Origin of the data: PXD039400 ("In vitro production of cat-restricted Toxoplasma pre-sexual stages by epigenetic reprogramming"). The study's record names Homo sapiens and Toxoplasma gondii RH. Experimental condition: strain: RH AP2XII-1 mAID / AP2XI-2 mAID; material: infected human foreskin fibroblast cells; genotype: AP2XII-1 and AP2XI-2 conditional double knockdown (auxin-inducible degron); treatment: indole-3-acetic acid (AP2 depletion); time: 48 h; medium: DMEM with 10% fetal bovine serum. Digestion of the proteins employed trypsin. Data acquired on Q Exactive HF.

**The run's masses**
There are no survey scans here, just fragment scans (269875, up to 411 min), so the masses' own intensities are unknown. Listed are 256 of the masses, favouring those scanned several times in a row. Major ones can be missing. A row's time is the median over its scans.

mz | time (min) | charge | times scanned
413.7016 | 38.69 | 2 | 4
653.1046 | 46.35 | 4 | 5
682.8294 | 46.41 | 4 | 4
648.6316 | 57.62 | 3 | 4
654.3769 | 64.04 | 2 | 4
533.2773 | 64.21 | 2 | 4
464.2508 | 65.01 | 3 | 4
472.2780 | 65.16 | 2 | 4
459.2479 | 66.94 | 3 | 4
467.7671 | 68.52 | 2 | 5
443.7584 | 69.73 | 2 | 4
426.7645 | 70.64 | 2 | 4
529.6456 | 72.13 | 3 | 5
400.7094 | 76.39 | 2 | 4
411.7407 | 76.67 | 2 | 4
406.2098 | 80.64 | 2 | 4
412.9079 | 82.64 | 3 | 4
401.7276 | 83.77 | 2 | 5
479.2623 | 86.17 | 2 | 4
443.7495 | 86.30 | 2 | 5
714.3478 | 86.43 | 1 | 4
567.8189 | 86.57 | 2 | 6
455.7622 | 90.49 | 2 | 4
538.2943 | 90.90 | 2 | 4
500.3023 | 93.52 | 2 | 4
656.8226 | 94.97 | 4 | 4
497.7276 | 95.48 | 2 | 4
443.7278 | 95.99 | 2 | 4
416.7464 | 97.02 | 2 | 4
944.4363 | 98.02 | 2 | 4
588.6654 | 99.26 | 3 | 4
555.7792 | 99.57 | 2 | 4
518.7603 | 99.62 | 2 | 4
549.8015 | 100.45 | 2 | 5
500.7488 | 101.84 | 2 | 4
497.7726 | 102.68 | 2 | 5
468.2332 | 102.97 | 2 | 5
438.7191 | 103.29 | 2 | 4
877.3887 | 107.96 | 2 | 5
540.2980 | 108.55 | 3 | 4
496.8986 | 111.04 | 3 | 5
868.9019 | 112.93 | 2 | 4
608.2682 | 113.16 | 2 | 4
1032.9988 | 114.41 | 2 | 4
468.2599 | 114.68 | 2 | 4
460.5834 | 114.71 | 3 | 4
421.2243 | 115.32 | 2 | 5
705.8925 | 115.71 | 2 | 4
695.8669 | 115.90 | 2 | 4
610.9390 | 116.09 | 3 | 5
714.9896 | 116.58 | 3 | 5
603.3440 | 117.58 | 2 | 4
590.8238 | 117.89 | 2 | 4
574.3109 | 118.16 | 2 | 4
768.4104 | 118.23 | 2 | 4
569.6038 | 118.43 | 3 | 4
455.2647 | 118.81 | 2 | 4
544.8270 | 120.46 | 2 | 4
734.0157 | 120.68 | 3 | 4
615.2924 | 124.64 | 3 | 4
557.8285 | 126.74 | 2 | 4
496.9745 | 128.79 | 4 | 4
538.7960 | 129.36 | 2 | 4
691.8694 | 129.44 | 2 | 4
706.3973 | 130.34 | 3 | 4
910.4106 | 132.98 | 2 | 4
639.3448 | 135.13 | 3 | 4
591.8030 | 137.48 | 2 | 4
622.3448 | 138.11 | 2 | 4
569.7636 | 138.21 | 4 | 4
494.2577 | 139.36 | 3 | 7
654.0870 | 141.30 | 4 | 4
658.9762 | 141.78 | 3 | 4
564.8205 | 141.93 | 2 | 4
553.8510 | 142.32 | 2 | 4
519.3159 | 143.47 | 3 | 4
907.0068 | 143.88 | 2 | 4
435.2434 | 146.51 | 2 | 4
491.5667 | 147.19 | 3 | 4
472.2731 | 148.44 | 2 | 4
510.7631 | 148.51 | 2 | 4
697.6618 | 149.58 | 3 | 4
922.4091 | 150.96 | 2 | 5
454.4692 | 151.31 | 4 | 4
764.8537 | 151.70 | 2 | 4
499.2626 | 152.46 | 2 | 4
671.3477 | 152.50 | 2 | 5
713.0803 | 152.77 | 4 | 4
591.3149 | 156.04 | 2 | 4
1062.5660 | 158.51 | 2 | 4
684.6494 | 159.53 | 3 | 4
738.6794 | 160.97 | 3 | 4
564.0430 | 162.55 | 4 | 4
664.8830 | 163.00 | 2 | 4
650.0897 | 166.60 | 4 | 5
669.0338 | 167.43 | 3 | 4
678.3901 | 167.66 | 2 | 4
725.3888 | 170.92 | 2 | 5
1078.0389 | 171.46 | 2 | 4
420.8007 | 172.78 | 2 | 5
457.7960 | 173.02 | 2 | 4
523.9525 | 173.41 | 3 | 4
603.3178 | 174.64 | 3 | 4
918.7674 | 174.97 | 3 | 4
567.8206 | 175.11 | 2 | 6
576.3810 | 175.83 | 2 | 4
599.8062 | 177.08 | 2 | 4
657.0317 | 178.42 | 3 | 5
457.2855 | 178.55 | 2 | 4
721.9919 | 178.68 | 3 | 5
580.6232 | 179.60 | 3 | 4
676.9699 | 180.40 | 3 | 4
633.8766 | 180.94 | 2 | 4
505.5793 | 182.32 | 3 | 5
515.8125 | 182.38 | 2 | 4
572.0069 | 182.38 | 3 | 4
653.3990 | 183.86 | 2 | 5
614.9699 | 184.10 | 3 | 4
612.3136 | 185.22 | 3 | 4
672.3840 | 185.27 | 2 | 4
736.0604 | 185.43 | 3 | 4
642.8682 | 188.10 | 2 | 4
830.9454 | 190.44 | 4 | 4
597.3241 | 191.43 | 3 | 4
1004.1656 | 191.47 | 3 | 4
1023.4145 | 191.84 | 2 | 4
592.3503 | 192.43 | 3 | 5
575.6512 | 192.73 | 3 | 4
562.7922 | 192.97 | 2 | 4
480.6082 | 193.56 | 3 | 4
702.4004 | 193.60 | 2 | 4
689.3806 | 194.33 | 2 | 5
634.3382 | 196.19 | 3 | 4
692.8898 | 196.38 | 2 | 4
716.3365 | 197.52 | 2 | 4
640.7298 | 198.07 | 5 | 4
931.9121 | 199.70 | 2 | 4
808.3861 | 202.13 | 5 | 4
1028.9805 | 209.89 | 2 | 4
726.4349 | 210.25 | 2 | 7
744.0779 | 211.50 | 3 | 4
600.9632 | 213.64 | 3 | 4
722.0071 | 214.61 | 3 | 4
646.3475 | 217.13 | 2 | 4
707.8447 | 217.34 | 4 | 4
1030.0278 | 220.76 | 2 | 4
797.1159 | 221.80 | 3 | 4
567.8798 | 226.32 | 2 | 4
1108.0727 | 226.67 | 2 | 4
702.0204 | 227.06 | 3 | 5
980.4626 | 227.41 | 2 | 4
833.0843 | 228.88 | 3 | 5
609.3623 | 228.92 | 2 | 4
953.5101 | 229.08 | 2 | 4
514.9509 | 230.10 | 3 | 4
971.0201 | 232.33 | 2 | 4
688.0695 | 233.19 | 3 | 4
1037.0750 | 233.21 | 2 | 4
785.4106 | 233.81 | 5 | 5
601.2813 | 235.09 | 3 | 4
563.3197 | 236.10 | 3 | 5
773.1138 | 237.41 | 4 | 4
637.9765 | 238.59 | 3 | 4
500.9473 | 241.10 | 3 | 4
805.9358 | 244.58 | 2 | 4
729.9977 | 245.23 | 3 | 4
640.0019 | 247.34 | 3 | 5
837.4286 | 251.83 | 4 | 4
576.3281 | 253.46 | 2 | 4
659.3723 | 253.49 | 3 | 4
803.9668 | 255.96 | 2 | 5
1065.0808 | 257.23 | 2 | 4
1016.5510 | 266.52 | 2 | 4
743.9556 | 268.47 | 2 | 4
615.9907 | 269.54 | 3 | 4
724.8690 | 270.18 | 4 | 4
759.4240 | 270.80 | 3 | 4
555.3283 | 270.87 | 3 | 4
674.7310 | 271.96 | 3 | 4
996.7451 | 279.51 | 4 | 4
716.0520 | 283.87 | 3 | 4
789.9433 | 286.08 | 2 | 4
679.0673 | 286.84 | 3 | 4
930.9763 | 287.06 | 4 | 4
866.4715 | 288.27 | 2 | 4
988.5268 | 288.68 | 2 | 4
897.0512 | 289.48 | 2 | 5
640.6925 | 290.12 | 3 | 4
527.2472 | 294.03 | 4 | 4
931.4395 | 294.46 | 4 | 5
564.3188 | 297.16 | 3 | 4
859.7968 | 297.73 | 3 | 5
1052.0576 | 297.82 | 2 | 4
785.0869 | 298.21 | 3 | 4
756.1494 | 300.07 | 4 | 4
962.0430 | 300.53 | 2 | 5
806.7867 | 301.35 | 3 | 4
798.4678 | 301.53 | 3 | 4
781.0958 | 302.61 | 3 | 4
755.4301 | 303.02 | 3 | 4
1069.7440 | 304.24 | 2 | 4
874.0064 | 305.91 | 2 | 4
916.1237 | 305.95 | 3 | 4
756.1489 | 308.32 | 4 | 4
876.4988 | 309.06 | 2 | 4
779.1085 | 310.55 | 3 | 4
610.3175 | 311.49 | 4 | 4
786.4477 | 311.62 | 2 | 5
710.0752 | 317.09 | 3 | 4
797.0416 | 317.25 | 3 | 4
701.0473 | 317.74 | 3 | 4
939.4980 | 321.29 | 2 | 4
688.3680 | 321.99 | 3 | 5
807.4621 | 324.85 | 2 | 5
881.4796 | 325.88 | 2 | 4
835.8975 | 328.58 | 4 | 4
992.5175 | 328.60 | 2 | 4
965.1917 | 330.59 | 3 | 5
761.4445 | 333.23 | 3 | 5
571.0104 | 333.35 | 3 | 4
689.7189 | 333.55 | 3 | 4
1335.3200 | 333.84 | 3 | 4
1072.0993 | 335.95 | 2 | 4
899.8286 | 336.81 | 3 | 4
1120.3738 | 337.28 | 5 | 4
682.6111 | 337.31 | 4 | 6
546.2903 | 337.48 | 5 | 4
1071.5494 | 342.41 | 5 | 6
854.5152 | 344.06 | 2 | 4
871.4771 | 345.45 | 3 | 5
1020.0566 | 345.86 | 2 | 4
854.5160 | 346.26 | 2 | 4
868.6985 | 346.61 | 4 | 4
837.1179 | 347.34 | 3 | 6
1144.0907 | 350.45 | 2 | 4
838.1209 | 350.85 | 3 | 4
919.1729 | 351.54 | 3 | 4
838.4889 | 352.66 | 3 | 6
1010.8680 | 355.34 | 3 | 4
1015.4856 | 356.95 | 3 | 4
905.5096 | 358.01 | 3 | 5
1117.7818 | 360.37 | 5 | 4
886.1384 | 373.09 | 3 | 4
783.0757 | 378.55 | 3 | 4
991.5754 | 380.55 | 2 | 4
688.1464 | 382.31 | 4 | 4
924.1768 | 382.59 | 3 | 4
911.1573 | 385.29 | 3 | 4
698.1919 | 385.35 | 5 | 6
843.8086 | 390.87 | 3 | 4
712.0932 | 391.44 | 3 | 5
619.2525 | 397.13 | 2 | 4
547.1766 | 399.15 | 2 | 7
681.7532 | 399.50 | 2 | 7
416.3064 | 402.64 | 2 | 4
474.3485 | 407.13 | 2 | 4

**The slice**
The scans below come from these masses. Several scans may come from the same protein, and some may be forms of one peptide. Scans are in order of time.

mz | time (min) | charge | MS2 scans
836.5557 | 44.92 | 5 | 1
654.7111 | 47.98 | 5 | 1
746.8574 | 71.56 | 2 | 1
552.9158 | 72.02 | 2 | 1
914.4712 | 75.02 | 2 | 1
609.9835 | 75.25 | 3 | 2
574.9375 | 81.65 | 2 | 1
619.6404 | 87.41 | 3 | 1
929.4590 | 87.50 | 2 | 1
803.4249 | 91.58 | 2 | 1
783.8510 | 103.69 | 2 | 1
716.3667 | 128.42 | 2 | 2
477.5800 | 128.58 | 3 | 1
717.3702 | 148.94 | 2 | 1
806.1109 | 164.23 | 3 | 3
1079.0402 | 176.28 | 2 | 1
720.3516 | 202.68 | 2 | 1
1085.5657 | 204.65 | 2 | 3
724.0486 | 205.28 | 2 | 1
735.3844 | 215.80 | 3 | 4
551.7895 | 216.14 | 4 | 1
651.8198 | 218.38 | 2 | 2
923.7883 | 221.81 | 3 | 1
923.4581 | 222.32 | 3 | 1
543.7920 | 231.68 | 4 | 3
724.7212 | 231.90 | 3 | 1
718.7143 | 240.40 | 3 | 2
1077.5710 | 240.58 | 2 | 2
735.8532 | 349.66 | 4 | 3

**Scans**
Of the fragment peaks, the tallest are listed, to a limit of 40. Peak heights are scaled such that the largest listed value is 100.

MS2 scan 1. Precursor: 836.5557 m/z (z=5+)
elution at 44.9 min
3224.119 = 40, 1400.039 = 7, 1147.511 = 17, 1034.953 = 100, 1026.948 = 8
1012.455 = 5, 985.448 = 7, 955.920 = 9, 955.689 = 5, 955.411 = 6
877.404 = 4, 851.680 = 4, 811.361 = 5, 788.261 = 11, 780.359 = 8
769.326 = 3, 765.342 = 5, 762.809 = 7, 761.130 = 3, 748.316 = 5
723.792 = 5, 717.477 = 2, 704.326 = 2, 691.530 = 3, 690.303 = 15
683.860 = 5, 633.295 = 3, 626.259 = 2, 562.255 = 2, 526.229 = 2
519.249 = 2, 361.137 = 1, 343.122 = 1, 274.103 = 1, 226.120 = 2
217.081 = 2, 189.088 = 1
Matches:
  SEGSPENNAQETHETGSEPQPGEDTARDQDHVDNASADR selected as M+1 (very weak)
  SEGSPEN[+0.9840]NAQETHETGSEPQPGEDTARDQDHVDNASADR (very weak)
  SEGSPENN[+0.9840]AQETHETGSEPQPGEDTARDQDHVDNASADR (very weak)
Either deamidation, or the instrument picked a heavier isotope.
Marked peaks, assuming the first:
| m/z | ion |
|---|---|
| 189.088 | a2 |
| 217.081 | b2 |
| 226.120 | int. PQ |
| 274.103 | b3 |
| 343.122 | b4-H2O |
| 361.137 | b4 |
| 519.249 | y5 |
| 526.229 | int. PENNA |
| 633.295 | y6 |
| 690.303 | y19+++ |
| 748.316 | y7 |
| 765.342 | y21+++ |
| 1012.455 | y28+++ |
| 1034.953 | y19++ |
| 1147.511 | y21++ |

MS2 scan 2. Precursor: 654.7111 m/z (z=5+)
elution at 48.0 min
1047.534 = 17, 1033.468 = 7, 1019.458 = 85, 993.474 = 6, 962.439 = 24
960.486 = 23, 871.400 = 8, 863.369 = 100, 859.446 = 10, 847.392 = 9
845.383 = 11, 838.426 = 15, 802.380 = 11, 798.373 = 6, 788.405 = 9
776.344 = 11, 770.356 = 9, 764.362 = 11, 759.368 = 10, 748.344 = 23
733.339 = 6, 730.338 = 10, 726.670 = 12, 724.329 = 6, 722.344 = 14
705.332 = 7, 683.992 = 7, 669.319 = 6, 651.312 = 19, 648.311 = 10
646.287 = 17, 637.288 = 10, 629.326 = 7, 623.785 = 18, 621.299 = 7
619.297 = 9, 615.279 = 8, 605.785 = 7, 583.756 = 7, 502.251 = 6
Matches:
  TAVTSHSHM[+15.9949]HVQDVTQHHQLQEATQM[+15.9949]AGK (weak)
Marked peaks:
| m/z | ion |
|---|---|
| 651.312 | y6 |
| 683.992 | b18+++ |
| 705.332 | y7-NH3 |
| 722.344 | y7 |
| 724.329 | b13++ |
| 726.670 | b19+++ |
| 764.362 | b20+++ |
| 962.439 | y9-NH3 |

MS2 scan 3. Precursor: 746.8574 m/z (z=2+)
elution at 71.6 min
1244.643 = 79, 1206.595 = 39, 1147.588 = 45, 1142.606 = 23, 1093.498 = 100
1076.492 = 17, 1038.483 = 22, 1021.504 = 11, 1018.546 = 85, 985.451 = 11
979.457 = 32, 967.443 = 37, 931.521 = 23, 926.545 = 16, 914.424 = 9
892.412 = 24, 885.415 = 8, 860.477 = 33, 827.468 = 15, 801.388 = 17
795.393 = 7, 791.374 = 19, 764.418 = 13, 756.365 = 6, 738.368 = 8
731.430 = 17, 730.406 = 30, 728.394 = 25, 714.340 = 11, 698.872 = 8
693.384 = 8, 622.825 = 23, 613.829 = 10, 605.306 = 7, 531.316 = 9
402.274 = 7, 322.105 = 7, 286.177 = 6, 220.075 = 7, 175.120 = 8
Matches:
  C[+57.0215]SPESAETVEAALK selected as M+1 (very strong)
Marked peaks:
| m/z | ion |
|---|---|
| 220.075 | a2 |
| 402.274 | y4 |
| 531.316 | y5 |
| 622.825 | y12++ |
| 731.430 | y7 |
| 860.477 | y8 |
| 931.521 | y9 |
| 1018.546 | y10 |
| 1147.588 | y11 |
| 1244.643 | y12 |

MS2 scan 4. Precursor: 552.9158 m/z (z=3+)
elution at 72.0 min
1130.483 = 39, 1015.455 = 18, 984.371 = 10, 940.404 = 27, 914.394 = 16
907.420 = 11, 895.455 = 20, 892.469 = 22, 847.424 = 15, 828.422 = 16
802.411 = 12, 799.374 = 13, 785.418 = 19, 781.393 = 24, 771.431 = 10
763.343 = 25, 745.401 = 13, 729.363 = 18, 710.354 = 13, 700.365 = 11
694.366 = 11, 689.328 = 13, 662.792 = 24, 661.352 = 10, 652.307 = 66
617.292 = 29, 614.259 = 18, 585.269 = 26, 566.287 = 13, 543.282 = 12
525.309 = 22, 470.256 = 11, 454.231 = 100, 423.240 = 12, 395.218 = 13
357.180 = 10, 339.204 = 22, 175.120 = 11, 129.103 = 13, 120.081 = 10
Matches:
  DKPWDTDDVDHWK (very strong)
Marked peaks:
| m/z | ion |
|---|---|
| 129.103 | y1-H2O |
| 470.256 | y3 |
| 585.269 | y4 |
| 799.374 | y6 |
| 914.394 | y7 |
| 1015.455 | y8 |
| 1130.483 | y9 |

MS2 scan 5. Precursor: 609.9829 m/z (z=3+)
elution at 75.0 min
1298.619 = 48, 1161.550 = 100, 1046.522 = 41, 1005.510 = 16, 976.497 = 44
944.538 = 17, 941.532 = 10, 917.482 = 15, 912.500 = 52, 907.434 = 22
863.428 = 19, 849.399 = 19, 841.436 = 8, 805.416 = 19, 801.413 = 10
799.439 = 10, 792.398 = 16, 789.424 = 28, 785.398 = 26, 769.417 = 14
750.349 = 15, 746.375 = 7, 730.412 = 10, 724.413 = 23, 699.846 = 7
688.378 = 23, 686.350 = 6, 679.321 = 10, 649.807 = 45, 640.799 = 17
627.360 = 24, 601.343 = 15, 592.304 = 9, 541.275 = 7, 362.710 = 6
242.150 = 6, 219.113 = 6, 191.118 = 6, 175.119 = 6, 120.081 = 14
Matches:
  FALVVHDEQTSNQALR (very strong)
Marked peaks:
| m/z | ion |
|---|---|
| 120.081 | imm. F |
| 175.119 | y1 |
| 191.118 | a2 |
| 219.113 | b2 |
| 601.343 | y5 |
| 640.799 | y11-H2O++ |
| 649.807 | y11++ |
| 688.378 | y6 |
| 789.424 | y7 |
| 805.416 | y14++ |
| 917.482 | y8 |
| 1046.522 | y9 |
| 1161.550 | y10 |
| 1298.619 | y11 |

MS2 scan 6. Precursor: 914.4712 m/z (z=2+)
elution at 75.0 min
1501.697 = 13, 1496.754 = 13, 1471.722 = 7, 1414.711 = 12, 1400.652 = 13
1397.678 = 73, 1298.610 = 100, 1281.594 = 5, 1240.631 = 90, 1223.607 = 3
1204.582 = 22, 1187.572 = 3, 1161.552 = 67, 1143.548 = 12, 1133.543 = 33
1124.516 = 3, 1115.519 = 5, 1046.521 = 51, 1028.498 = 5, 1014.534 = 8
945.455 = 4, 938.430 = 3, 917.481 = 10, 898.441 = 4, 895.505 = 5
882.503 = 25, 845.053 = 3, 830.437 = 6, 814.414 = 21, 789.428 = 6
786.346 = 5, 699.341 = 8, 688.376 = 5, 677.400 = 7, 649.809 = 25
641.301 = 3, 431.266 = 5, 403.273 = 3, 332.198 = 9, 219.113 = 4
Same neutral mass as scan 5, at another charge and at about the same time. The peaks in common include that scan's b2, y6, y7, y8, y9, y10, y11 and y11++.
Matches:
  FALVVHDEQTSNQALR (very strong)
Marked peaks:
| m/z | ion |
|---|---|
| 219.113 | b2 |
| 332.198 | b3 |
| 403.273 | a4 |
| 431.266 | b4 |
| 641.301 | y11-NH3++ |
| 649.809 | y11++ |
| 688.376 | y6 |
| 699.341 | y12++ |
| 789.428 | y7 |
| 917.481 | y8 |
| 1046.521 | y9 |
| 1143.548 | y10-H2O |
| 1161.552 | y10 |
| 1281.594 | y11-NH3 |
| 1298.610 | y11 |
| 1397.678 | y12 |
| 1496.754 | y13 |

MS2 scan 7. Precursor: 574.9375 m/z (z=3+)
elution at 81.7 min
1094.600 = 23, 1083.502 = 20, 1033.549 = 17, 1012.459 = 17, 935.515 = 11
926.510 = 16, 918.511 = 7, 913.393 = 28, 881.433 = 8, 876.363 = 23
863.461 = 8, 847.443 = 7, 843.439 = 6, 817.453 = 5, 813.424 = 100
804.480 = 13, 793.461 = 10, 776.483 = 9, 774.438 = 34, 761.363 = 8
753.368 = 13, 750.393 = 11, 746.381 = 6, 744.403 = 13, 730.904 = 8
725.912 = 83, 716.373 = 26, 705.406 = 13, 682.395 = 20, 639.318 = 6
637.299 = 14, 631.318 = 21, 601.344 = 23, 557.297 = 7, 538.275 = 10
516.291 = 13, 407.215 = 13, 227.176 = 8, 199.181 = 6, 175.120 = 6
Matches:
  RC[+57.0215]EPFADPLTATC[+57.0215]GK (strong)
Marked peaks:
| m/z | ion |
|---|---|
| 637.299 | y6 |
| 639.318 | y12++ |
| 750.393 | y7 |
| 847.443 | y8 |
| 876.363 | b7 |

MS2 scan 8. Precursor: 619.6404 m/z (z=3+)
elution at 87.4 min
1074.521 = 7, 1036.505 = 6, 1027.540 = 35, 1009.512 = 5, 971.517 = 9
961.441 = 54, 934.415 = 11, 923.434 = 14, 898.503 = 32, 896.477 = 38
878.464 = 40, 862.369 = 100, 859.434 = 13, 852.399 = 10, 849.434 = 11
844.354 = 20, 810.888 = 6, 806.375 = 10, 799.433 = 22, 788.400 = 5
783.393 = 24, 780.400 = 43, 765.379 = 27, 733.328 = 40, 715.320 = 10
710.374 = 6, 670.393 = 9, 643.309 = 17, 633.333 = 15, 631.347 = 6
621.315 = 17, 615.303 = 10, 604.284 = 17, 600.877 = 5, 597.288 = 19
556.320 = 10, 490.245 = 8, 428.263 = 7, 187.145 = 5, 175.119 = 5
Matches:
  ELEKDPALVEENWER (very strong)
Marked peaks:
| m/z | ion |
|---|---|
| 175.119 | y1 |
| 490.245 | y3 |
| 597.288 | b5-H2O |
| 604.284 | y4 |
| 615.303 | b5 |
| 715.320 | y5-H2O |
| 733.328 | y5 |
| 765.379 | b7-H2O |
| 783.393 | b7 |
| 844.354 | y6-H2O |
| 862.369 | y6 |
| 878.464 | b8-H2O |
| 896.477 | b8 |
| 961.441 | y7 |
| 1074.521 | y8 |

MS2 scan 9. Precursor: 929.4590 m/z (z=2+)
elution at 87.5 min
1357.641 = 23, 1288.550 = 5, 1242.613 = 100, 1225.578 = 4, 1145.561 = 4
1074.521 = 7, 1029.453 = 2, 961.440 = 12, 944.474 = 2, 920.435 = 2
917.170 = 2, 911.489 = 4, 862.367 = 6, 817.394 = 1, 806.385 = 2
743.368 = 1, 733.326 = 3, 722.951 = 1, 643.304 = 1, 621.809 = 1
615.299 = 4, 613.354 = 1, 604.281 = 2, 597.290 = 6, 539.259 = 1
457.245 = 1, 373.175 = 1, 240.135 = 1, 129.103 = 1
Matches:
  ELEKDPALVEENWER selected as M+1 (very strong)
Marked peaks:
| m/z | ion |
|---|---|
| 373.175 | int. EKD |
| 597.290 | b5-H2O |
| 604.281 | y4 |
| 615.299 | b5 |
| 621.809 | y10++ |
| 733.326 | y5 |
| 743.368 | y12++ |
| 862.367 | y6 |
| 920.435 | precursor-NH3++ |
| 961.440 | y7 |
| 1074.521 | y8 |
| 1145.561 | y9 |
| 1225.578 | y10-NH3 |
| 1242.613 | y10 |
| 1357.641 | y11 |

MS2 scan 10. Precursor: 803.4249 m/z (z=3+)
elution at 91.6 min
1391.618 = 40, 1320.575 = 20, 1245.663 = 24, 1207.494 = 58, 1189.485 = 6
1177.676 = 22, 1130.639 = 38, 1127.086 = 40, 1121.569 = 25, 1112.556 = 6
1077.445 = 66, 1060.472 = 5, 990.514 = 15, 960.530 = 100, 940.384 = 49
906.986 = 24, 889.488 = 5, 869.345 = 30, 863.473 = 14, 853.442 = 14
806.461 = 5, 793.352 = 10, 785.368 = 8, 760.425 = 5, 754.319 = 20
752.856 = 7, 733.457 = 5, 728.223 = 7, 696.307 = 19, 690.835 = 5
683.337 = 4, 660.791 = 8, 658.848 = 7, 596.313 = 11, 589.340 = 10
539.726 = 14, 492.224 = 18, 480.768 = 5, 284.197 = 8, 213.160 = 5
Matches: unknown
Several fragments fit a peptide of similar m/z: VIAIEHADFDGMER (2+, m/z 801.88): b2 213.160, b3 284.197, y4 492.224, y6 754.319, y7 869.345, y8 940.384, y9 1077.445

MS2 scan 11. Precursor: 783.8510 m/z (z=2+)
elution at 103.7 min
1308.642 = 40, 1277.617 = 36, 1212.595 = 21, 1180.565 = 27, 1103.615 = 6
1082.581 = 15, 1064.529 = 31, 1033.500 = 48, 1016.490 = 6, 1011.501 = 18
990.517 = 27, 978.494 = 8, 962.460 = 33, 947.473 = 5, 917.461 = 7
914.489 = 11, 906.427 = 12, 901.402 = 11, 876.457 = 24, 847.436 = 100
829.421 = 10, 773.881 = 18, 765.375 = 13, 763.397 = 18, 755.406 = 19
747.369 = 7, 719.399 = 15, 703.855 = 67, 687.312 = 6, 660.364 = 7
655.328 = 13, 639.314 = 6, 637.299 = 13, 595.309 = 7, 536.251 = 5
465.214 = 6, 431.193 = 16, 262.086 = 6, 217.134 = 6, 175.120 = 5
Compared with scan 7, the neutral mass is about 156.10 Da lighter. Shared peaks include that scan's y6, y8 and y12++.
Matches:
  C[+57.0215]EPFADPLTATC[+57.0215]GK (very strong)
Marked peaks:
| m/z | ion |
|---|---|
| 262.086 | a2 |
| 431.193 | int. PFAD |
| 465.214 | y4 |
| 536.251 | y5 |
| 637.299 | y6 |
| 639.314 | y12++ |
| 829.421 | y8-H2O |
| 847.436 | y8 |
| 962.460 | y9 |
| 1033.500 | y10 |
| 1180.565 | y11 |
| 1277.617 | y12 |

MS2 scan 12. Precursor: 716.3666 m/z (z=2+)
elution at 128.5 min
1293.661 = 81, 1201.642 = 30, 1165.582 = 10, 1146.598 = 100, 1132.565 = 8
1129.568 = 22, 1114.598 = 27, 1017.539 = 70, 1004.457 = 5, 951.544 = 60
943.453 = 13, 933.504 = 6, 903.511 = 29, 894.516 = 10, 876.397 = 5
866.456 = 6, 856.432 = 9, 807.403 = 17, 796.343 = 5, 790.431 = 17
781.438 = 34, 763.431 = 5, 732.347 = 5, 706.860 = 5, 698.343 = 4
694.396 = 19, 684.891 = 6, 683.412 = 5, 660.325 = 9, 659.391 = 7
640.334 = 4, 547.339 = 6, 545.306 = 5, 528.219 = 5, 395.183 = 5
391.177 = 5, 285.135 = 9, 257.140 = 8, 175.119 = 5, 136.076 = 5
Matches:
  HFQDLMQAVVSR selected as M+1 (very strong)
Marked peaks:
| m/z | ion |
|---|---|
| 175.119 | y1 |
| 257.140 | a2 |
| 285.135 | b2 |
| 395.183 | b3-H2O |
| 528.219 | b4 |
| 659.391 | y6 |
| 706.860 | precursor-H2O++ |
| 790.431 | y7 |
| 903.511 | y8 |
| 1129.568 | y10-NH3 |
| 1146.598 | y10 |
| 1293.661 | y11 |

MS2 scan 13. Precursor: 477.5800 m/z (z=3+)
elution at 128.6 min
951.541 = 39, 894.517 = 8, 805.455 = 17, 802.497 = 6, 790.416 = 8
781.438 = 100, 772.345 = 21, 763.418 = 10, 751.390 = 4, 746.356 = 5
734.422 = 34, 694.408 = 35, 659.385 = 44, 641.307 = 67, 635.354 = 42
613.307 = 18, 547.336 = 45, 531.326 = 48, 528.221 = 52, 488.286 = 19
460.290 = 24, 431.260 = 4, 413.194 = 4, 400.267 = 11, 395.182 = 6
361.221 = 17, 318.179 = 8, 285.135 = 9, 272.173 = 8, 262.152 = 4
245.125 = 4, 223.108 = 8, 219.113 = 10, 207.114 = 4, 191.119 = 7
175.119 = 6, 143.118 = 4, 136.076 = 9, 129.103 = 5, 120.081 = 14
Matches:
  HFQDLMQAVVSR (very strong)
Marked peaks:
| m/z | ion |
|---|---|
| 120.081 | imm. F |
| 175.119 | y1 |
| 245.125 | y2-NH3 |
| 262.152 | y2 |
| 285.135 | b2 |
| 361.221 | y3 |
| 395.182 | b3-H2O |
| 413.194 | b3 |
| 460.290 | y4 |
| 528.221 | b4 |
| 531.326 | y5 |
| 613.307 | a5 |
| 641.307 | b5 |
| 659.385 | y6 |
| 772.345 | b6 |

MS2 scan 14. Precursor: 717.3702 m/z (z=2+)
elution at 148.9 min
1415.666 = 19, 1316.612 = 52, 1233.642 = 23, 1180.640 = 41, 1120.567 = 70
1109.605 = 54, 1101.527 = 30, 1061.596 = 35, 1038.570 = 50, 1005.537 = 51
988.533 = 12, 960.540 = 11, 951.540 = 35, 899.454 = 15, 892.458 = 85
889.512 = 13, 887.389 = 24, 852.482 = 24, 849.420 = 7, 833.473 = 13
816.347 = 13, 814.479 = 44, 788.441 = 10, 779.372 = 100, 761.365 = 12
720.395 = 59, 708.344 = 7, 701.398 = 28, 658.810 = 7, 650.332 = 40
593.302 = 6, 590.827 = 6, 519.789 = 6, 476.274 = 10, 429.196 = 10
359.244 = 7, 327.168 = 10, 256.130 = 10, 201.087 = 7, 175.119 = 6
Matches:
  AELDLIEGSMTVR (very strong)
Marked peaks:
| m/z | ion |
|---|---|
| 175.119 | y1 |
| 201.087 | b2 |
| 429.196 | b4 |
| 593.302 | y5 |
| 650.332 | y6 |
| 761.365 | y7-H2O |
| 779.372 | y7 |
| 892.458 | y8 |
| 1005.537 | y9 |
| 1120.567 | y10 |
| 1233.642 | y11 |

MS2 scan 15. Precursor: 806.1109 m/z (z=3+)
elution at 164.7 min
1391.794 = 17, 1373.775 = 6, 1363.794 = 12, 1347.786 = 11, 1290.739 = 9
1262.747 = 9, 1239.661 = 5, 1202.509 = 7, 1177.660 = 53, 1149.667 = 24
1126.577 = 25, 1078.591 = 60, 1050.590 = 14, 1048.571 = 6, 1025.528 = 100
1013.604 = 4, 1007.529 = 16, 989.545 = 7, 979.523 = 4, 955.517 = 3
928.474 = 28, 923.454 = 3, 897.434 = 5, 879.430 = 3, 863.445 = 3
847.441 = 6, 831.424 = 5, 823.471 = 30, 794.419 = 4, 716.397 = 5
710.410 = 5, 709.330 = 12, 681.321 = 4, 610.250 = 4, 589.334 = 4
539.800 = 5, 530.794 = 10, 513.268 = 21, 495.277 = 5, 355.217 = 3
Matches:
  VVRPEELPSAVLTPPDEGNVLGK (strong)
Marked peaks:
| m/z | ion |
|---|---|
| 495.277 | b9-H2O++ |
| 513.268 | y10++ |
| 530.794 | b10-H2O++ |
| 539.800 | b10++ |
| 589.334 | b11++ |
| 610.250 | int. PPDEGN |
| 716.397 | y7 |
| 823.471 | b7 |
| 831.424 | y8 |
| 928.474 | y9 |
| 989.545 | b9-H2O |
| 1025.528 | y10 |
| 1050.590 | a10 |
| 1078.591 | b10 |
| 1126.577 | y11 |
| 1149.667 | a11 |
| 1177.660 | b11 |
| 1239.661 | y12 |
| 1262.747 | a12 |
| 1290.739 | b12 |
| 1363.794 | a13 |
| 1373.775 | b13-H2O |
| 1391.794 | b13 |

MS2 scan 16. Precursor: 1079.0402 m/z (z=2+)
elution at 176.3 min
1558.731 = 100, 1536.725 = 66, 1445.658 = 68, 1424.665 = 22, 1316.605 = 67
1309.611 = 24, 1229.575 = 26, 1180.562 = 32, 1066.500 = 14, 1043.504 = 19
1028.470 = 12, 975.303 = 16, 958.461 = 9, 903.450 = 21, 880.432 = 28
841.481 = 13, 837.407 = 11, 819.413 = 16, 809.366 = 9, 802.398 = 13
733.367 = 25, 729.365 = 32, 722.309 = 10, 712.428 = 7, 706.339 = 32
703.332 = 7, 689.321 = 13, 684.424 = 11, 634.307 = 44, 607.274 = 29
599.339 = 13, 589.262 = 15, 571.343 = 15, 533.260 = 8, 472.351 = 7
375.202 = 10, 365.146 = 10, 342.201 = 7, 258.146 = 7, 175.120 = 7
Matches:
  KEDLLLESGEYFVTEEQK (very strong)
Marked peaks:
| m/z | ion |
|---|---|
| 258.146 | b2 |
| 342.201 | int. DLL |
| 533.260 | y4 |
| 571.343 | a5 |
| 599.339 | b5 |
| 634.307 | y5 |
| 712.428 | b6 |
| 733.367 | y6 |
| 841.481 | b7 |
| 880.432 | y7 |
| 1043.504 | y8 |
| 1229.575 | y10 |
| 1316.605 | y11 |
| 1445.658 | y12 |
| 1558.731 | y13 |
Probably co-isolated: AFC[+57.0215]QINLENYGSAVVDAER (2+, m/z 1078.51): y1 175.120, y3 375.202, y9 903.450, y11 1180.562, y12 1309.611, y14 1536.725

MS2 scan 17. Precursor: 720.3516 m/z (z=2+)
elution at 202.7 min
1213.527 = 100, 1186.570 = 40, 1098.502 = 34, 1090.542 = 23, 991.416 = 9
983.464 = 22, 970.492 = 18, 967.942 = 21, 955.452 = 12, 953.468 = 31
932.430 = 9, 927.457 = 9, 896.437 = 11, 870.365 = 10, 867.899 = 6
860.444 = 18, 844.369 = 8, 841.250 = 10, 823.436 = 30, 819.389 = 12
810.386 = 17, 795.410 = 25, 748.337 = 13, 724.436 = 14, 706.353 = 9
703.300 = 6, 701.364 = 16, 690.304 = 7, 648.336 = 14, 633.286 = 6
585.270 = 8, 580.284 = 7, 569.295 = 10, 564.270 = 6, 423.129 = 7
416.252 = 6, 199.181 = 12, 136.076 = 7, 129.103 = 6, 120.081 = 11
Matches:
  ILDDGMFC[+57.0215]DIIK (strong)
Marked peaks:
| m/z | ion |
|---|---|
| 120.081 | imm. F |
| 129.103 | y1-H2O |
| 199.181 | a2 |
| 648.336 | y5 |
| 795.410 | y6 |
| 983.464 | y8 |
| 1098.502 | y9 |
| 1213.527 | y10 |

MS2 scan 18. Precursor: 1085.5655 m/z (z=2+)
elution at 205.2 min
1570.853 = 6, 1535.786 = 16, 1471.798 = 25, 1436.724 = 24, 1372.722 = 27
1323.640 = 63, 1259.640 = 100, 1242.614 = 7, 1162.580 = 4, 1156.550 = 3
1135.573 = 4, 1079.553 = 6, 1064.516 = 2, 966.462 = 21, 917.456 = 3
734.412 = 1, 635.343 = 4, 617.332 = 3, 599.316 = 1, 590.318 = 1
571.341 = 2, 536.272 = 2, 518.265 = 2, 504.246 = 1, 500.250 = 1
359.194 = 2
Matches:
  YLSTAVVLPM[+15.9949]LPSSNTASFR (strong)
Marked peaks:
| m/z | ion |
|---|---|
| 359.194 | int. STAV |
| 518.265 | b5-H2O |
| 536.272 | b5 |
| 617.332 | b6-H2O |
| 635.343 | b6 |
| 734.412 | b7 |
| 966.462 | y9 |
| 1079.553 | y10 |
| 1162.580 | y11-CH4SO |
| 1259.640 | y12-CH4SO |
| 1323.640 | y12 |
| 1372.722 | y13-CH4SO |
| 1436.724 | y13 |
| 1471.798 | y14-CH4SO |
| 1535.786 | y14 |
| 1570.853 | y15-CH4SO |

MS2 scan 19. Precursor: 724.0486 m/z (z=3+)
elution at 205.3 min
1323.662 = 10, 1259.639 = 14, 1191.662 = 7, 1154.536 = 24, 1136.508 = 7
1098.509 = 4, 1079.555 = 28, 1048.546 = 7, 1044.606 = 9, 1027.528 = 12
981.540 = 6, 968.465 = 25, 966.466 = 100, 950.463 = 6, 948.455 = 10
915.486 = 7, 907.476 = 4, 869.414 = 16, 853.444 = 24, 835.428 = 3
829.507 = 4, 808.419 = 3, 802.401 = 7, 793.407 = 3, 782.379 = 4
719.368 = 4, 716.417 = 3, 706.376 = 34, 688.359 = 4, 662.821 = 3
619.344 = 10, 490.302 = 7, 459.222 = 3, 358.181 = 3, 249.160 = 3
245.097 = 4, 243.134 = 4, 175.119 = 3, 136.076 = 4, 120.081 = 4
The same neutral mass as scan 18, at another charge and at about the same time. The peaks in common include that scan's y9, y10 and y12.
Matches:
  YLSTAVVLPM[+15.9949]LPSSNTASFR (strong)
Marked peaks:
| m/z | ion |
|---|---|
| 120.081 | imm. F |
| 136.076 | imm. Y |
| 175.119 | y1 |
| 245.097 | int. PM[+15.9949] |
| 249.160 | a2 |
| 358.181 | int. LPM[+15.9949] |
| 782.379 | y7 |
| 853.444 | y16++ |
| 869.414 | y8 |
| 948.455 | y9-H2O |
| 966.466 | y9 |
| 1079.555 | y10 |
| 1259.639 | y12-CH4SO |
| 1323.662 | y12 |

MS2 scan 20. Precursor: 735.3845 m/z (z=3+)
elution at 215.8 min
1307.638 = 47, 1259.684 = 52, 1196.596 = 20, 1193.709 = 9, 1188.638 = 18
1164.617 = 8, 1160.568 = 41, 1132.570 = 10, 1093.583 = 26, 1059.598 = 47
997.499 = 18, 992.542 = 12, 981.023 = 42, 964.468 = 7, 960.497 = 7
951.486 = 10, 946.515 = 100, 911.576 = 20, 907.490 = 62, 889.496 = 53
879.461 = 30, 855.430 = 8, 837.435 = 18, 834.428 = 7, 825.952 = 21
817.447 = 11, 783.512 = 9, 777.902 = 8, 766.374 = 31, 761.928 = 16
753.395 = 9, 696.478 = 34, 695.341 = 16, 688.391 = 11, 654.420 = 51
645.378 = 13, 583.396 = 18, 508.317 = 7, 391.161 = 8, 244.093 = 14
Matches:
  DQFYQFLW[+31.9898]RPHPPSLLK (very weak)
Marked peaks:
| m/z | ion |
|---|---|
| 244.093 | b2 |
| 391.161 | b3 |
| 654.420 | y6 |
| 688.391 | y11++ |
| 761.928 | y12++ |
| 817.447 | y13-NH3++ |
| 825.952 | y13++ |
| 907.490 | y14++ |
| 964.468 | b15-NH3++ |
| 981.023 | y15++ |

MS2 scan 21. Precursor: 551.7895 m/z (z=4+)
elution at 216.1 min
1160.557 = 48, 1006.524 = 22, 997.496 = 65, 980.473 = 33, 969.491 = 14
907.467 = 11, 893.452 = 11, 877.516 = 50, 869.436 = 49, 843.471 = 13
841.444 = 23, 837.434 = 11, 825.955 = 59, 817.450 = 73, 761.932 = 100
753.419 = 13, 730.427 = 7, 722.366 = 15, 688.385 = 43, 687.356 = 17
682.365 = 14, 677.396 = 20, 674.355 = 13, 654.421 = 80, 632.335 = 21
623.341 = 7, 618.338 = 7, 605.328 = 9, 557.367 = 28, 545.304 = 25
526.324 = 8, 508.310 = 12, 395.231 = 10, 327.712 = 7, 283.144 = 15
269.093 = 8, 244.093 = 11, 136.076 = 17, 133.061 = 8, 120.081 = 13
Matches:
  DQFYQFLW[+31.9898]RPHPPSLLK (very weak)
Marked peaks:
| m/z | ion |
|---|---|
| 120.081 | imm. F |
| 136.076 | imm. Y |
| 244.093 | b2 |
| 327.712 | y6++ |
| 395.231 | int. PPSL |
| 508.310 | int. PPSLL |
| 557.367 | y5 |
| 605.328 | y14+++ |
| 623.341 | y10-NH3++ |
| 654.421 | y6 |
| 688.385 | y11++ |
| 753.419 | y12-NH3++ |
| 761.932 | y12++ |
| 817.450 | y13-NH3++ |
| 825.955 | y13++ |

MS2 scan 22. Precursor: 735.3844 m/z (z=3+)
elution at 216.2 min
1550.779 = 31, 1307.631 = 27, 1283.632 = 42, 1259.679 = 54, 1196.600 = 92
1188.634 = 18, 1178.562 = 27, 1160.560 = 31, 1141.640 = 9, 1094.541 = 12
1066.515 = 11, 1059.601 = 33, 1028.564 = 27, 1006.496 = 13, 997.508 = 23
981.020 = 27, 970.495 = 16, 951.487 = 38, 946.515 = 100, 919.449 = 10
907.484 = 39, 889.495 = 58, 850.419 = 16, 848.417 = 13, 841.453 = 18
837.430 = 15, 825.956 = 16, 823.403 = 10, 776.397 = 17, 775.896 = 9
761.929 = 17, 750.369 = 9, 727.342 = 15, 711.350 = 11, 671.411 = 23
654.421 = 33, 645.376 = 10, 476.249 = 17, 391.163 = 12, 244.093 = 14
Matches:
  DQFYQFLW[+31.9898]RPHPPSLLK (very weak)
Marked peaks:
| m/z | ion |
|---|---|
| 244.093 | b2 |
| 391.163 | b3 |
| 654.421 | y6 |
| 761.929 | y12++ |
| 825.956 | y13++ |
| 907.484 | y14++ |
| 981.020 | y15++ |

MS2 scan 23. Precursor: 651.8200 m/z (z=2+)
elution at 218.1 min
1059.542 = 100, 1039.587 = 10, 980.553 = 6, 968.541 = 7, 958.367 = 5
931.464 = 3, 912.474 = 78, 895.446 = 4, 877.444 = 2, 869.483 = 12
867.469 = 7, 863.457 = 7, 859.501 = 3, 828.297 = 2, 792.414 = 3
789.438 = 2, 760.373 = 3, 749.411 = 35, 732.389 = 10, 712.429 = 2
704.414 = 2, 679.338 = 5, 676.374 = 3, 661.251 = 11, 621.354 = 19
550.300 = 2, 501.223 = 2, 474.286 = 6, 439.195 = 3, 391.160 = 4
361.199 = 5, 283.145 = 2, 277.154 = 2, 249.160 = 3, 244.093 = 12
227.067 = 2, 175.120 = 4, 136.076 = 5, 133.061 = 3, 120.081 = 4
Matches:
  DQFYQFLWR (very strong)
Marked peaks:
| m/z | ion |
|---|---|
| 120.081 | imm. F |
| 136.076 | imm. Y |
| 175.120 | y1 |
| 227.067 | b2-NH3 |
| 244.093 | b2 |
| 361.199 | y2 |
| 391.160 | b3 |
| 439.195 | int. QFY |
| 474.286 | y3 |
| 621.354 | y4 |
| 732.389 | y5-NH3 |
| 749.411 | y5 |
| 895.446 | y6-NH3 |
| 912.474 | y6 |
| 1059.542 | y7 |

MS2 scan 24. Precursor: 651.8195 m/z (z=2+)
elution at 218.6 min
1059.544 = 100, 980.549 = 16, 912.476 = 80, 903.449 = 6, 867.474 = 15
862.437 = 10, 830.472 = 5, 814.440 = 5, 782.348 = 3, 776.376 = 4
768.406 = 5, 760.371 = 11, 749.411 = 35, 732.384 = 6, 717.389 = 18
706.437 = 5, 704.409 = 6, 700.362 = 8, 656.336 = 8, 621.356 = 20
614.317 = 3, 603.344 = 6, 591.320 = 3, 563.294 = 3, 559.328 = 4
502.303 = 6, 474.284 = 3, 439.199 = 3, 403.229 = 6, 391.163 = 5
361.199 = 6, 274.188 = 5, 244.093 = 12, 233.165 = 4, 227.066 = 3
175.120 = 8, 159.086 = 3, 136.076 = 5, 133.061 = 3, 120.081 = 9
The same precursor as scan 23. Recurring here: scan 23's b3, y1, y2, y3, y4, y5, y6 and y7.
Matches:
  DQFYQFLWR (very strong)
Marked peaks:
| m/z | ion |
|---|---|
| 120.081 | imm. F |
| 136.076 | imm. Y |
| 175.120 | y1 |
| 227.066 | b2-NH3 |
| 244.093 | b2 |
| 361.199 | y2 |
| 391.163 | b3 |
| 439.199 | int. QFY |
| 474.284 | y3 |
| 603.344 | y4-H2O |
| 621.356 | y4 |
| 732.384 | y5-NH3 |
| 749.411 | y5 |
| 912.476 | y6 |
| 1059.544 | y7 |

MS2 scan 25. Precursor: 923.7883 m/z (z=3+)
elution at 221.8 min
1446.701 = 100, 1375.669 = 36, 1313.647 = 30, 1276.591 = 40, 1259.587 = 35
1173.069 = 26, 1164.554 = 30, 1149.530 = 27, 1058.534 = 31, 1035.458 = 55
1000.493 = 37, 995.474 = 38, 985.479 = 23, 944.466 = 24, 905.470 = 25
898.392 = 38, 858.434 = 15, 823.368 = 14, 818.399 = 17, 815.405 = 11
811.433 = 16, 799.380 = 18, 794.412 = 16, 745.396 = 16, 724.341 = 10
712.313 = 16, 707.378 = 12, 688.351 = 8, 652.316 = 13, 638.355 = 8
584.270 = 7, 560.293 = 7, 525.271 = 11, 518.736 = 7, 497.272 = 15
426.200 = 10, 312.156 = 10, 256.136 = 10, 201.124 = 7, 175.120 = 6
Matches:
  DIPVDN[+0.9840]VQLNDVAVQLHWEEGYSK (weak)
  DIPVDNVQ[+0.9840]LNDVAVQLHWEEGYSK (very weak)
  DIPVDNVQLN[+0.9840]DVAVQLHWEEGYSK (very weak)
  DIPVDNVQLNDVAVQLHWEEGYSK selected as M+1 (very weak)
Either deamidation, or the instrument picked a heavier isotope.
Marked peaks, assuming the first:
| m/z | ion |
|---|---|
| 201.124 | a2 |
| 312.156 | int. PVD |
| 712.313 | y6 |
| 898.392 | y7 |
| 944.466 | y16++ |
| 1035.458 | y8 |
| 1164.554 | y20-NH3++ |
| 1173.069 | y20++ |
| 1259.587 | y10-NH3 |
| 1276.591 | y10 |
| 1375.669 | y11 |
| 1446.701 | y12 |

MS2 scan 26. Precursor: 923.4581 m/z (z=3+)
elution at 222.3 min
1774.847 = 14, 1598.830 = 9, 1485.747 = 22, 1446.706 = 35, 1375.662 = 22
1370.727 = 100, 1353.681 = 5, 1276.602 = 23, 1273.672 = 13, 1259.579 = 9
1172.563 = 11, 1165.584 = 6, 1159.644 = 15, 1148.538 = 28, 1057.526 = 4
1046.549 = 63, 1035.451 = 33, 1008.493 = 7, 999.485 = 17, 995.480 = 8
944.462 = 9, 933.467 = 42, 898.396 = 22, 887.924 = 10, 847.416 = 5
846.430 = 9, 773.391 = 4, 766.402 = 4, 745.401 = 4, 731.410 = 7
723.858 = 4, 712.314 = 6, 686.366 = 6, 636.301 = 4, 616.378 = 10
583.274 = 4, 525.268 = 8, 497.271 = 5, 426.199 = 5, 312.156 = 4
Matches:
  DIPVDNVQLNDVAVQLHWEEGYSK (very strong)
Marked peaks:
| m/z | ion |
|---|---|
| 312.156 | int. PVD |
| 426.199 | int. PVDN |
| 525.268 | int. PVDNV |
| 583.274 | y5 |
| 636.301 | b6-H2O |
| 712.314 | y6 |
| 723.858 | y12++ |
| 773.391 | y13++ |
| 847.416 | y22+++ |
| 887.924 | y15++ |
| 898.396 | y7 |
| 944.462 | y16++ |
| 999.485 | y17-H2O++ |
| 1008.493 | y17++ |
| 1035.451 | y8 |
| 1148.538 | y9 |
| 1172.563 | y20++ |
| 1259.579 | y10-NH3 |
| 1276.602 | y10 |
| 1375.662 | y11 |
| 1446.706 | y12 |
| 1774.847 | y15 |

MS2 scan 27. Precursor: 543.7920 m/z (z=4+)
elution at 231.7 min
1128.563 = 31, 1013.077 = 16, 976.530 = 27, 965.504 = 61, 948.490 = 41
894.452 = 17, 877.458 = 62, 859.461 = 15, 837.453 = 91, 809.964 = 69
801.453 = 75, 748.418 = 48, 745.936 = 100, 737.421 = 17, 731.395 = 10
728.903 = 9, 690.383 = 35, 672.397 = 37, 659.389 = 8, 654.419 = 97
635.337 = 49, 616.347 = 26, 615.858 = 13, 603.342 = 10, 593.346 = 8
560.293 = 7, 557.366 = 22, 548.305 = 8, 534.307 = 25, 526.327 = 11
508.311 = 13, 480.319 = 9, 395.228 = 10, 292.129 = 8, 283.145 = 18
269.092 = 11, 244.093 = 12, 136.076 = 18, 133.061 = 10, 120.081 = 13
Matches:
  DQFYQFLWRPHPPSLLK (strong)
Marked peaks:
| m/z | ion |
|---|---|
| 120.081 | imm. F |
| 136.076 | imm. Y |
| 244.093 | b2 |
| 292.129 | int. YQ |
| 395.228 | int. PPSL |
| 508.311 | int. PPSLL |
| 557.366 | y5 |
| 603.342 | int. FLWR |
| 615.858 | y10++ |
| 654.419 | y6 |
| 672.397 | y11++ |
| 737.421 | y12-NH3++ |
| 745.936 | y12++ |
| 801.453 | y13-NH3++ |
| 809.964 | y13++ |

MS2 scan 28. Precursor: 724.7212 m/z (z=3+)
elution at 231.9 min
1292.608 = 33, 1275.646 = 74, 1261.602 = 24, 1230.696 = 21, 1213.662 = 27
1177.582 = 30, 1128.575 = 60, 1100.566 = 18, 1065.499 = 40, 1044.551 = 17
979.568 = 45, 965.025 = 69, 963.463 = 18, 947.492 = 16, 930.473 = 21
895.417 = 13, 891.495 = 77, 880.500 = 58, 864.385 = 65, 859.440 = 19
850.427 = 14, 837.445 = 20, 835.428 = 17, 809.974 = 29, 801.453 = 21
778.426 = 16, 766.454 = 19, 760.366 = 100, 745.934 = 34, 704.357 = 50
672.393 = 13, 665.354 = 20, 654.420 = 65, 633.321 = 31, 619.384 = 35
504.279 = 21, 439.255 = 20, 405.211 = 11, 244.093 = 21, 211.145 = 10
Same neutral mass as scan 27, at another charge and at about the same time. Recurring here: that scan's b2, y6, y11++, y12++ and y13++.
Matches:
  DQFYQFLWRPHPPSLLK (strong)
Marked peaks:
| m/z | ion |
|---|---|
| 244.093 | b2 |
| 654.420 | y6 |
| 672.393 | y11++ |
| 745.934 | y12++ |
| 801.453 | y13-NH3++ |
| 809.974 | y13++ |
| 891.495 | y14++ |
| 965.025 | y15++ |
| 1213.662 | y10-NH3 |
| 1230.696 | y10 |
Probably co-isolated: LVPIVEPEILTDGSHDITVC[+57.0215]AEVTER (4+, m/z 723.87): y3 405.211, y4 504.279, y5 633.321, y6 704.357, y7 864.385, y10 1177.582, y11 1292.608

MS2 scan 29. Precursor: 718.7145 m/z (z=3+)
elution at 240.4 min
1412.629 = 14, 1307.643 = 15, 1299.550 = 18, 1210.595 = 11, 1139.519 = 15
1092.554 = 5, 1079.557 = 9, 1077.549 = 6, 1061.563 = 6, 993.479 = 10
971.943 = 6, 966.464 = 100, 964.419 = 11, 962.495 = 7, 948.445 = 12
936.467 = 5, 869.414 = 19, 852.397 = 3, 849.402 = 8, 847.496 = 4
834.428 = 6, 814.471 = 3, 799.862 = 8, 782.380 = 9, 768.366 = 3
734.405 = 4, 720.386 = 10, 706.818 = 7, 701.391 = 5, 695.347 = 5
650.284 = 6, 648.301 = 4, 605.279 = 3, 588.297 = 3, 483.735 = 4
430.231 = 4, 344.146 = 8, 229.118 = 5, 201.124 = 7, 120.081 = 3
Compared with scan 18, the neutral mass is about 15.99 Da lighter. The peaks in common include that scan's b7, y9 and y10. Shifted by that mass: that scan's y12 to 1307.643.
Matches:
  YLSTAVVLPMLPSSNTASFR (strong)
Marked peaks:
| m/z | ion |
|---|---|
| 120.081 | imm. F |
| 201.124 | int. LS |
| 483.735 | y9++ |
| 695.347 | y6 |
| 734.405 | b7 |
| 782.380 | y7 |
| 847.496 | b8 |
| 869.414 | y8 |
| 948.445 | y9-H2O |
| 966.464 | y9 |
| 1079.557 | y10 |
| 1210.595 | y11 |
| 1307.643 | y12 |
Probably co-isolated: DLDLVWLC[+57.0215]GTEKDFDEAK (3+, m/z 718.68): b2 229.118, b3 344.146, y10 1139.519, y11 1299.550, y12 1412.629

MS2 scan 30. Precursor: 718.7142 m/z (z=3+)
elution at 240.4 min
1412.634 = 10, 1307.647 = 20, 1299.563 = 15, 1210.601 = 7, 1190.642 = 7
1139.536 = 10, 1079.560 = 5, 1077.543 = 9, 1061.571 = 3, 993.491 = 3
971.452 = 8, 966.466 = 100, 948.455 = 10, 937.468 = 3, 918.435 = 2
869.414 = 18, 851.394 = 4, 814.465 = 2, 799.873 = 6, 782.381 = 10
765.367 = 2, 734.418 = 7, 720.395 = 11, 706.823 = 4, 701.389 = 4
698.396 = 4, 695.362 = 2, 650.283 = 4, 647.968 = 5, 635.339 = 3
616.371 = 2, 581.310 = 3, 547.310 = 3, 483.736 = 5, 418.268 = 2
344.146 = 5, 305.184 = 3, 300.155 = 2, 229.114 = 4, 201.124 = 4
Same precursor as scan 29 and at about the same time. Shared peaks include that scan's b7, y7, y8, y9, y9++, y10, y11 and y12.
Matches:
  YLSTAVVLPMLPSSNTASFR (strong)
Marked peaks:
| m/z | ion |
|---|---|
| 201.124 | int. LS |
| 483.736 | y9++ |
| 581.310 | y5 |
| 635.339 | b6 |
| 734.418 | b7 |
| 765.367 | y7-NH3 |
| 782.381 | y7 |
| 851.394 | y8-H2O |
| 869.414 | y8 |
| 948.455 | y9-H2O |
| 966.466 | y9 |
| 1079.560 | y10 |
| 1210.601 | y11 |
| 1307.647 | y12 |

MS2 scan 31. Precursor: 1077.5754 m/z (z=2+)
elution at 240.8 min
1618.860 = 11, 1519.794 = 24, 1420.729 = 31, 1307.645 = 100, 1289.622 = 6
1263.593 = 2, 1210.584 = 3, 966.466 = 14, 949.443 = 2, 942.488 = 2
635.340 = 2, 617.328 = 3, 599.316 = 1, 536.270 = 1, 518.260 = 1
The same neutral mass as scan 29, in a different charge state and at about the same time. Shared peaks include that scan's y9, y11 and y12.
Matches:
  YLSTAVVLPMLPSSNTASFR (strong)
Marked peaks:
| m/z | ion |
|---|---|
| 518.260 | b5-H2O |
| 536.270 | b5 |
| 617.328 | b6-H2O |
| 635.340 | b6 |
| 949.443 | y9-NH3 |
| 966.466 | y9 |
| 1210.584 | y11 |
| 1289.622 | y12-H2O |
| 1307.645 | y12 |
| 1420.729 | y13 |
| 1519.794 | y14 |
| 1618.860 | y15 |

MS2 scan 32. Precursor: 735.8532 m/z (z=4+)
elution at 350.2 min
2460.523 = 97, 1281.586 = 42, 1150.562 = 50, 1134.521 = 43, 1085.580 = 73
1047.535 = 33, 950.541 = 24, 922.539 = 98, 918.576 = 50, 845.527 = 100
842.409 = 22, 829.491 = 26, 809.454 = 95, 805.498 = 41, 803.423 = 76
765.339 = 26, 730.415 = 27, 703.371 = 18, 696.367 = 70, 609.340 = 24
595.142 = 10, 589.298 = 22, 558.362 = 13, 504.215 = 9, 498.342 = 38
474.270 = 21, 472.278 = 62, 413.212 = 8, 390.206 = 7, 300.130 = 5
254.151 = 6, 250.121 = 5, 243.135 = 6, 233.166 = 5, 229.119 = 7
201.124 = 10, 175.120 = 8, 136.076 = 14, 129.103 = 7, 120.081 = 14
Matches:
  TM[+15.9949]ETLHLEYFEEAMNYLLSHPEVK (strong)
Marked peaks:
| m/z | ion |
|---|---|
| 120.081 | imm. F |
| 129.103 | y1-H2O |
| 136.076 | imm. Y |
| 201.124 | int. LS |
| 229.119 | int. EV |
| 243.135 | int. LE |
| 472.278 | y4 |
| 609.340 | y5 |
| 696.367 | y6 |
| 809.454 | y7 |
| 842.409 | b7 |
| 922.539 | y8 |
| 1134.521 | b9 |
| 1281.586 | b10 |

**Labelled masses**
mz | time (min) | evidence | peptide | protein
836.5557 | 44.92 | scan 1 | SEGSPENNAQETHETGSEPQPGEDTARDQDHVDNASADR selected as M+1 (only a guess) | Rhoptry neck protein RON6 (A0A0F7UUJ2), if the peptide is right
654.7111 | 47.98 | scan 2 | TAVTSHSHM[+15.9949]HVQDVTQHHQLQEATQM[+15.9949]AGK (uncertain) | Rhoptry neck protein RON6 (A0A0F7UUJ2), if the peptide is right
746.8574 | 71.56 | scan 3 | C[+57.0215]SPESAETVEAALK selected as M+1 | Rhoptry neck protein RON6 (A0A0F7UUJ2)
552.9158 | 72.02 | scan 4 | DKPWDTDDVDHWK | KRR1 small subunit processome component (B9PLU2)
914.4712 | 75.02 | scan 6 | FALVVHDEQTSNQALR | Eukaryotic translation initiation factor 3 subunit B (B9PYW7)
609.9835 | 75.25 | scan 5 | FALVVHDEQTSNQALR | Eukaryotic translation initiation factor 3 subunit B (B9PYW7)
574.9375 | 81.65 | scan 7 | RC[+57.0215]EPFADPLTATC[+57.0215]GK | Rhoptry neck protein RON6 (A0A0F7UUJ2)
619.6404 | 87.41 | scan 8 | ELEKDPALVEENWER | KRR1 small subunit processome component (B9PLU2)
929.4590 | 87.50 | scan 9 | ELEKDPALVEENWER selected as M+1 | KRR1 small subunit processome component (B9PLU2)
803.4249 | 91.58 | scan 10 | unassigned | -
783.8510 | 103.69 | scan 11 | C[+57.0215]EPFADPLTATC[+57.0215]GK | Rhoptry neck protein RON6 (A0A0F7UUJ2)
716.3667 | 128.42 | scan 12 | HFQDLMQAVVSR selected as M+1 | Rhoptry neck protein RON6 (A0A0F7UUJ2)
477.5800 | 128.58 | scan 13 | HFQDLMQAVVSR | Rhoptry neck protein RON6 (A0A0F7UUJ2)
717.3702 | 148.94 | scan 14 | AELDLIEGSMTVR | KRR1 small subunit processome component (B9PLU2)
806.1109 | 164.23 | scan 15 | VVRPEELPSAVLTPPDEGNVLGK | Rhoptry neck protein RON6 (A0A0F7UUJ2)
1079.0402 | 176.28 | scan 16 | KEDLLLESGEYFVTEEQK | KRR1 small subunit processome component (B9PLU2)
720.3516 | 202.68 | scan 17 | ILDDGMFC[+57.0215]DIIK | KRR1 small subunit processome component (B9PLU2)
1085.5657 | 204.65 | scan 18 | YLSTAVVLPM[+15.9949]LPSSNTASFR | Eukaryotic translation initiation factor 3 subunit B (B9PYW7)
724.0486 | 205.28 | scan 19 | YLSTAVVLPM[+15.9949]LPSSNTASFR | Eukaryotic translation initiation factor 3 subunit B (B9PYW7)
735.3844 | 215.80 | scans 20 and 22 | DQFYQFLW[+31.9898]RPHPPSLLK (only a guess) | Eukaryotic translation initiation factor 3 subunit B (B9PYW7), if the peptide is right
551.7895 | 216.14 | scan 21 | DQFYQFLW[+31.9898]RPHPPSLLK (only a guess) | Eukaryotic translation initiation factor 3 subunit B (B9PYW7), if the peptide is right
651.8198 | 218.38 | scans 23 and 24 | DQFYQFLWR | Eukaryotic translation initiation factor 3 subunit B (B9PYW7)
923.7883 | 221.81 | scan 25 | DIPVDN[+0.9840]VQLNDVAVQLHWEEGYSK (uncertain) | Eukaryotic translation initiation factor 3 subunit B (B9PYW7)
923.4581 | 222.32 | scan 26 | DIPVDNVQLNDVAVQLHWEEGYSK | Eukaryotic translation initiation factor 3 subunit B (B9PYW7)
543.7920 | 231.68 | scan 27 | DQFYQFLWRPHPPSLLK | Eukaryotic translation initiation factor 3 subunit B (B9PYW7)
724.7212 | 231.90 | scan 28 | DQFYQFLWRPHPPSLLK | Eukaryotic translation initiation factor 3 subunit B (B9PYW7)
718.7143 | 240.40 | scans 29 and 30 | YLSTAVVLPMLPSSNTASFR | Eukaryotic translation initiation factor 3 subunit B (B9PYW7)
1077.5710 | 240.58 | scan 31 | YLSTAVVLPMLPSSNTASFR | Eukaryotic translation initiation factor 3 subunit B (B9PYW7)
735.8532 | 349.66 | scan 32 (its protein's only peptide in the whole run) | TM[+15.9949]ETLHLEYFEEAMNYLLSHPEVK | ACOT2 (rests on one peptide)

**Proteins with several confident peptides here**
- Scans 3, 7, 11, 12, 13 and 15: 5 peptides of Rhoptry neck protein RON6 (BN1205_054720, A0A0F7UUJ2, Toxoplasma gondii). These scans cover residues 1860-1871, 1905-1927, 1969-1983 and 2036-2049 of its 2135 residues. Scans 1 and 2 may belong here too.
- Scans 4, 8, 9, 14, 16 and 17: 5 peptides of KRR1 small subunit processome component (BN1205_072780, B9PLU2, Toxoplasma gondii). These scans cover residues 47-59, 108-120, 153-164, 245-259 and 294-311 of its 394 residues.
- Scans 5, 6, 18, 19, 23, 24, 25, 26, 27, 28, 29, 30 and 31: 5 peptides of Eukaryotic translation initiation factor 3 subunit B (BN1205_053270, B9PYW7, Toxoplasma gondii). These scans cover residues 479-502, 504-519, 602-621 and 644-660 of its 756 residues. Scans 20, 21 and 22 may belong here too.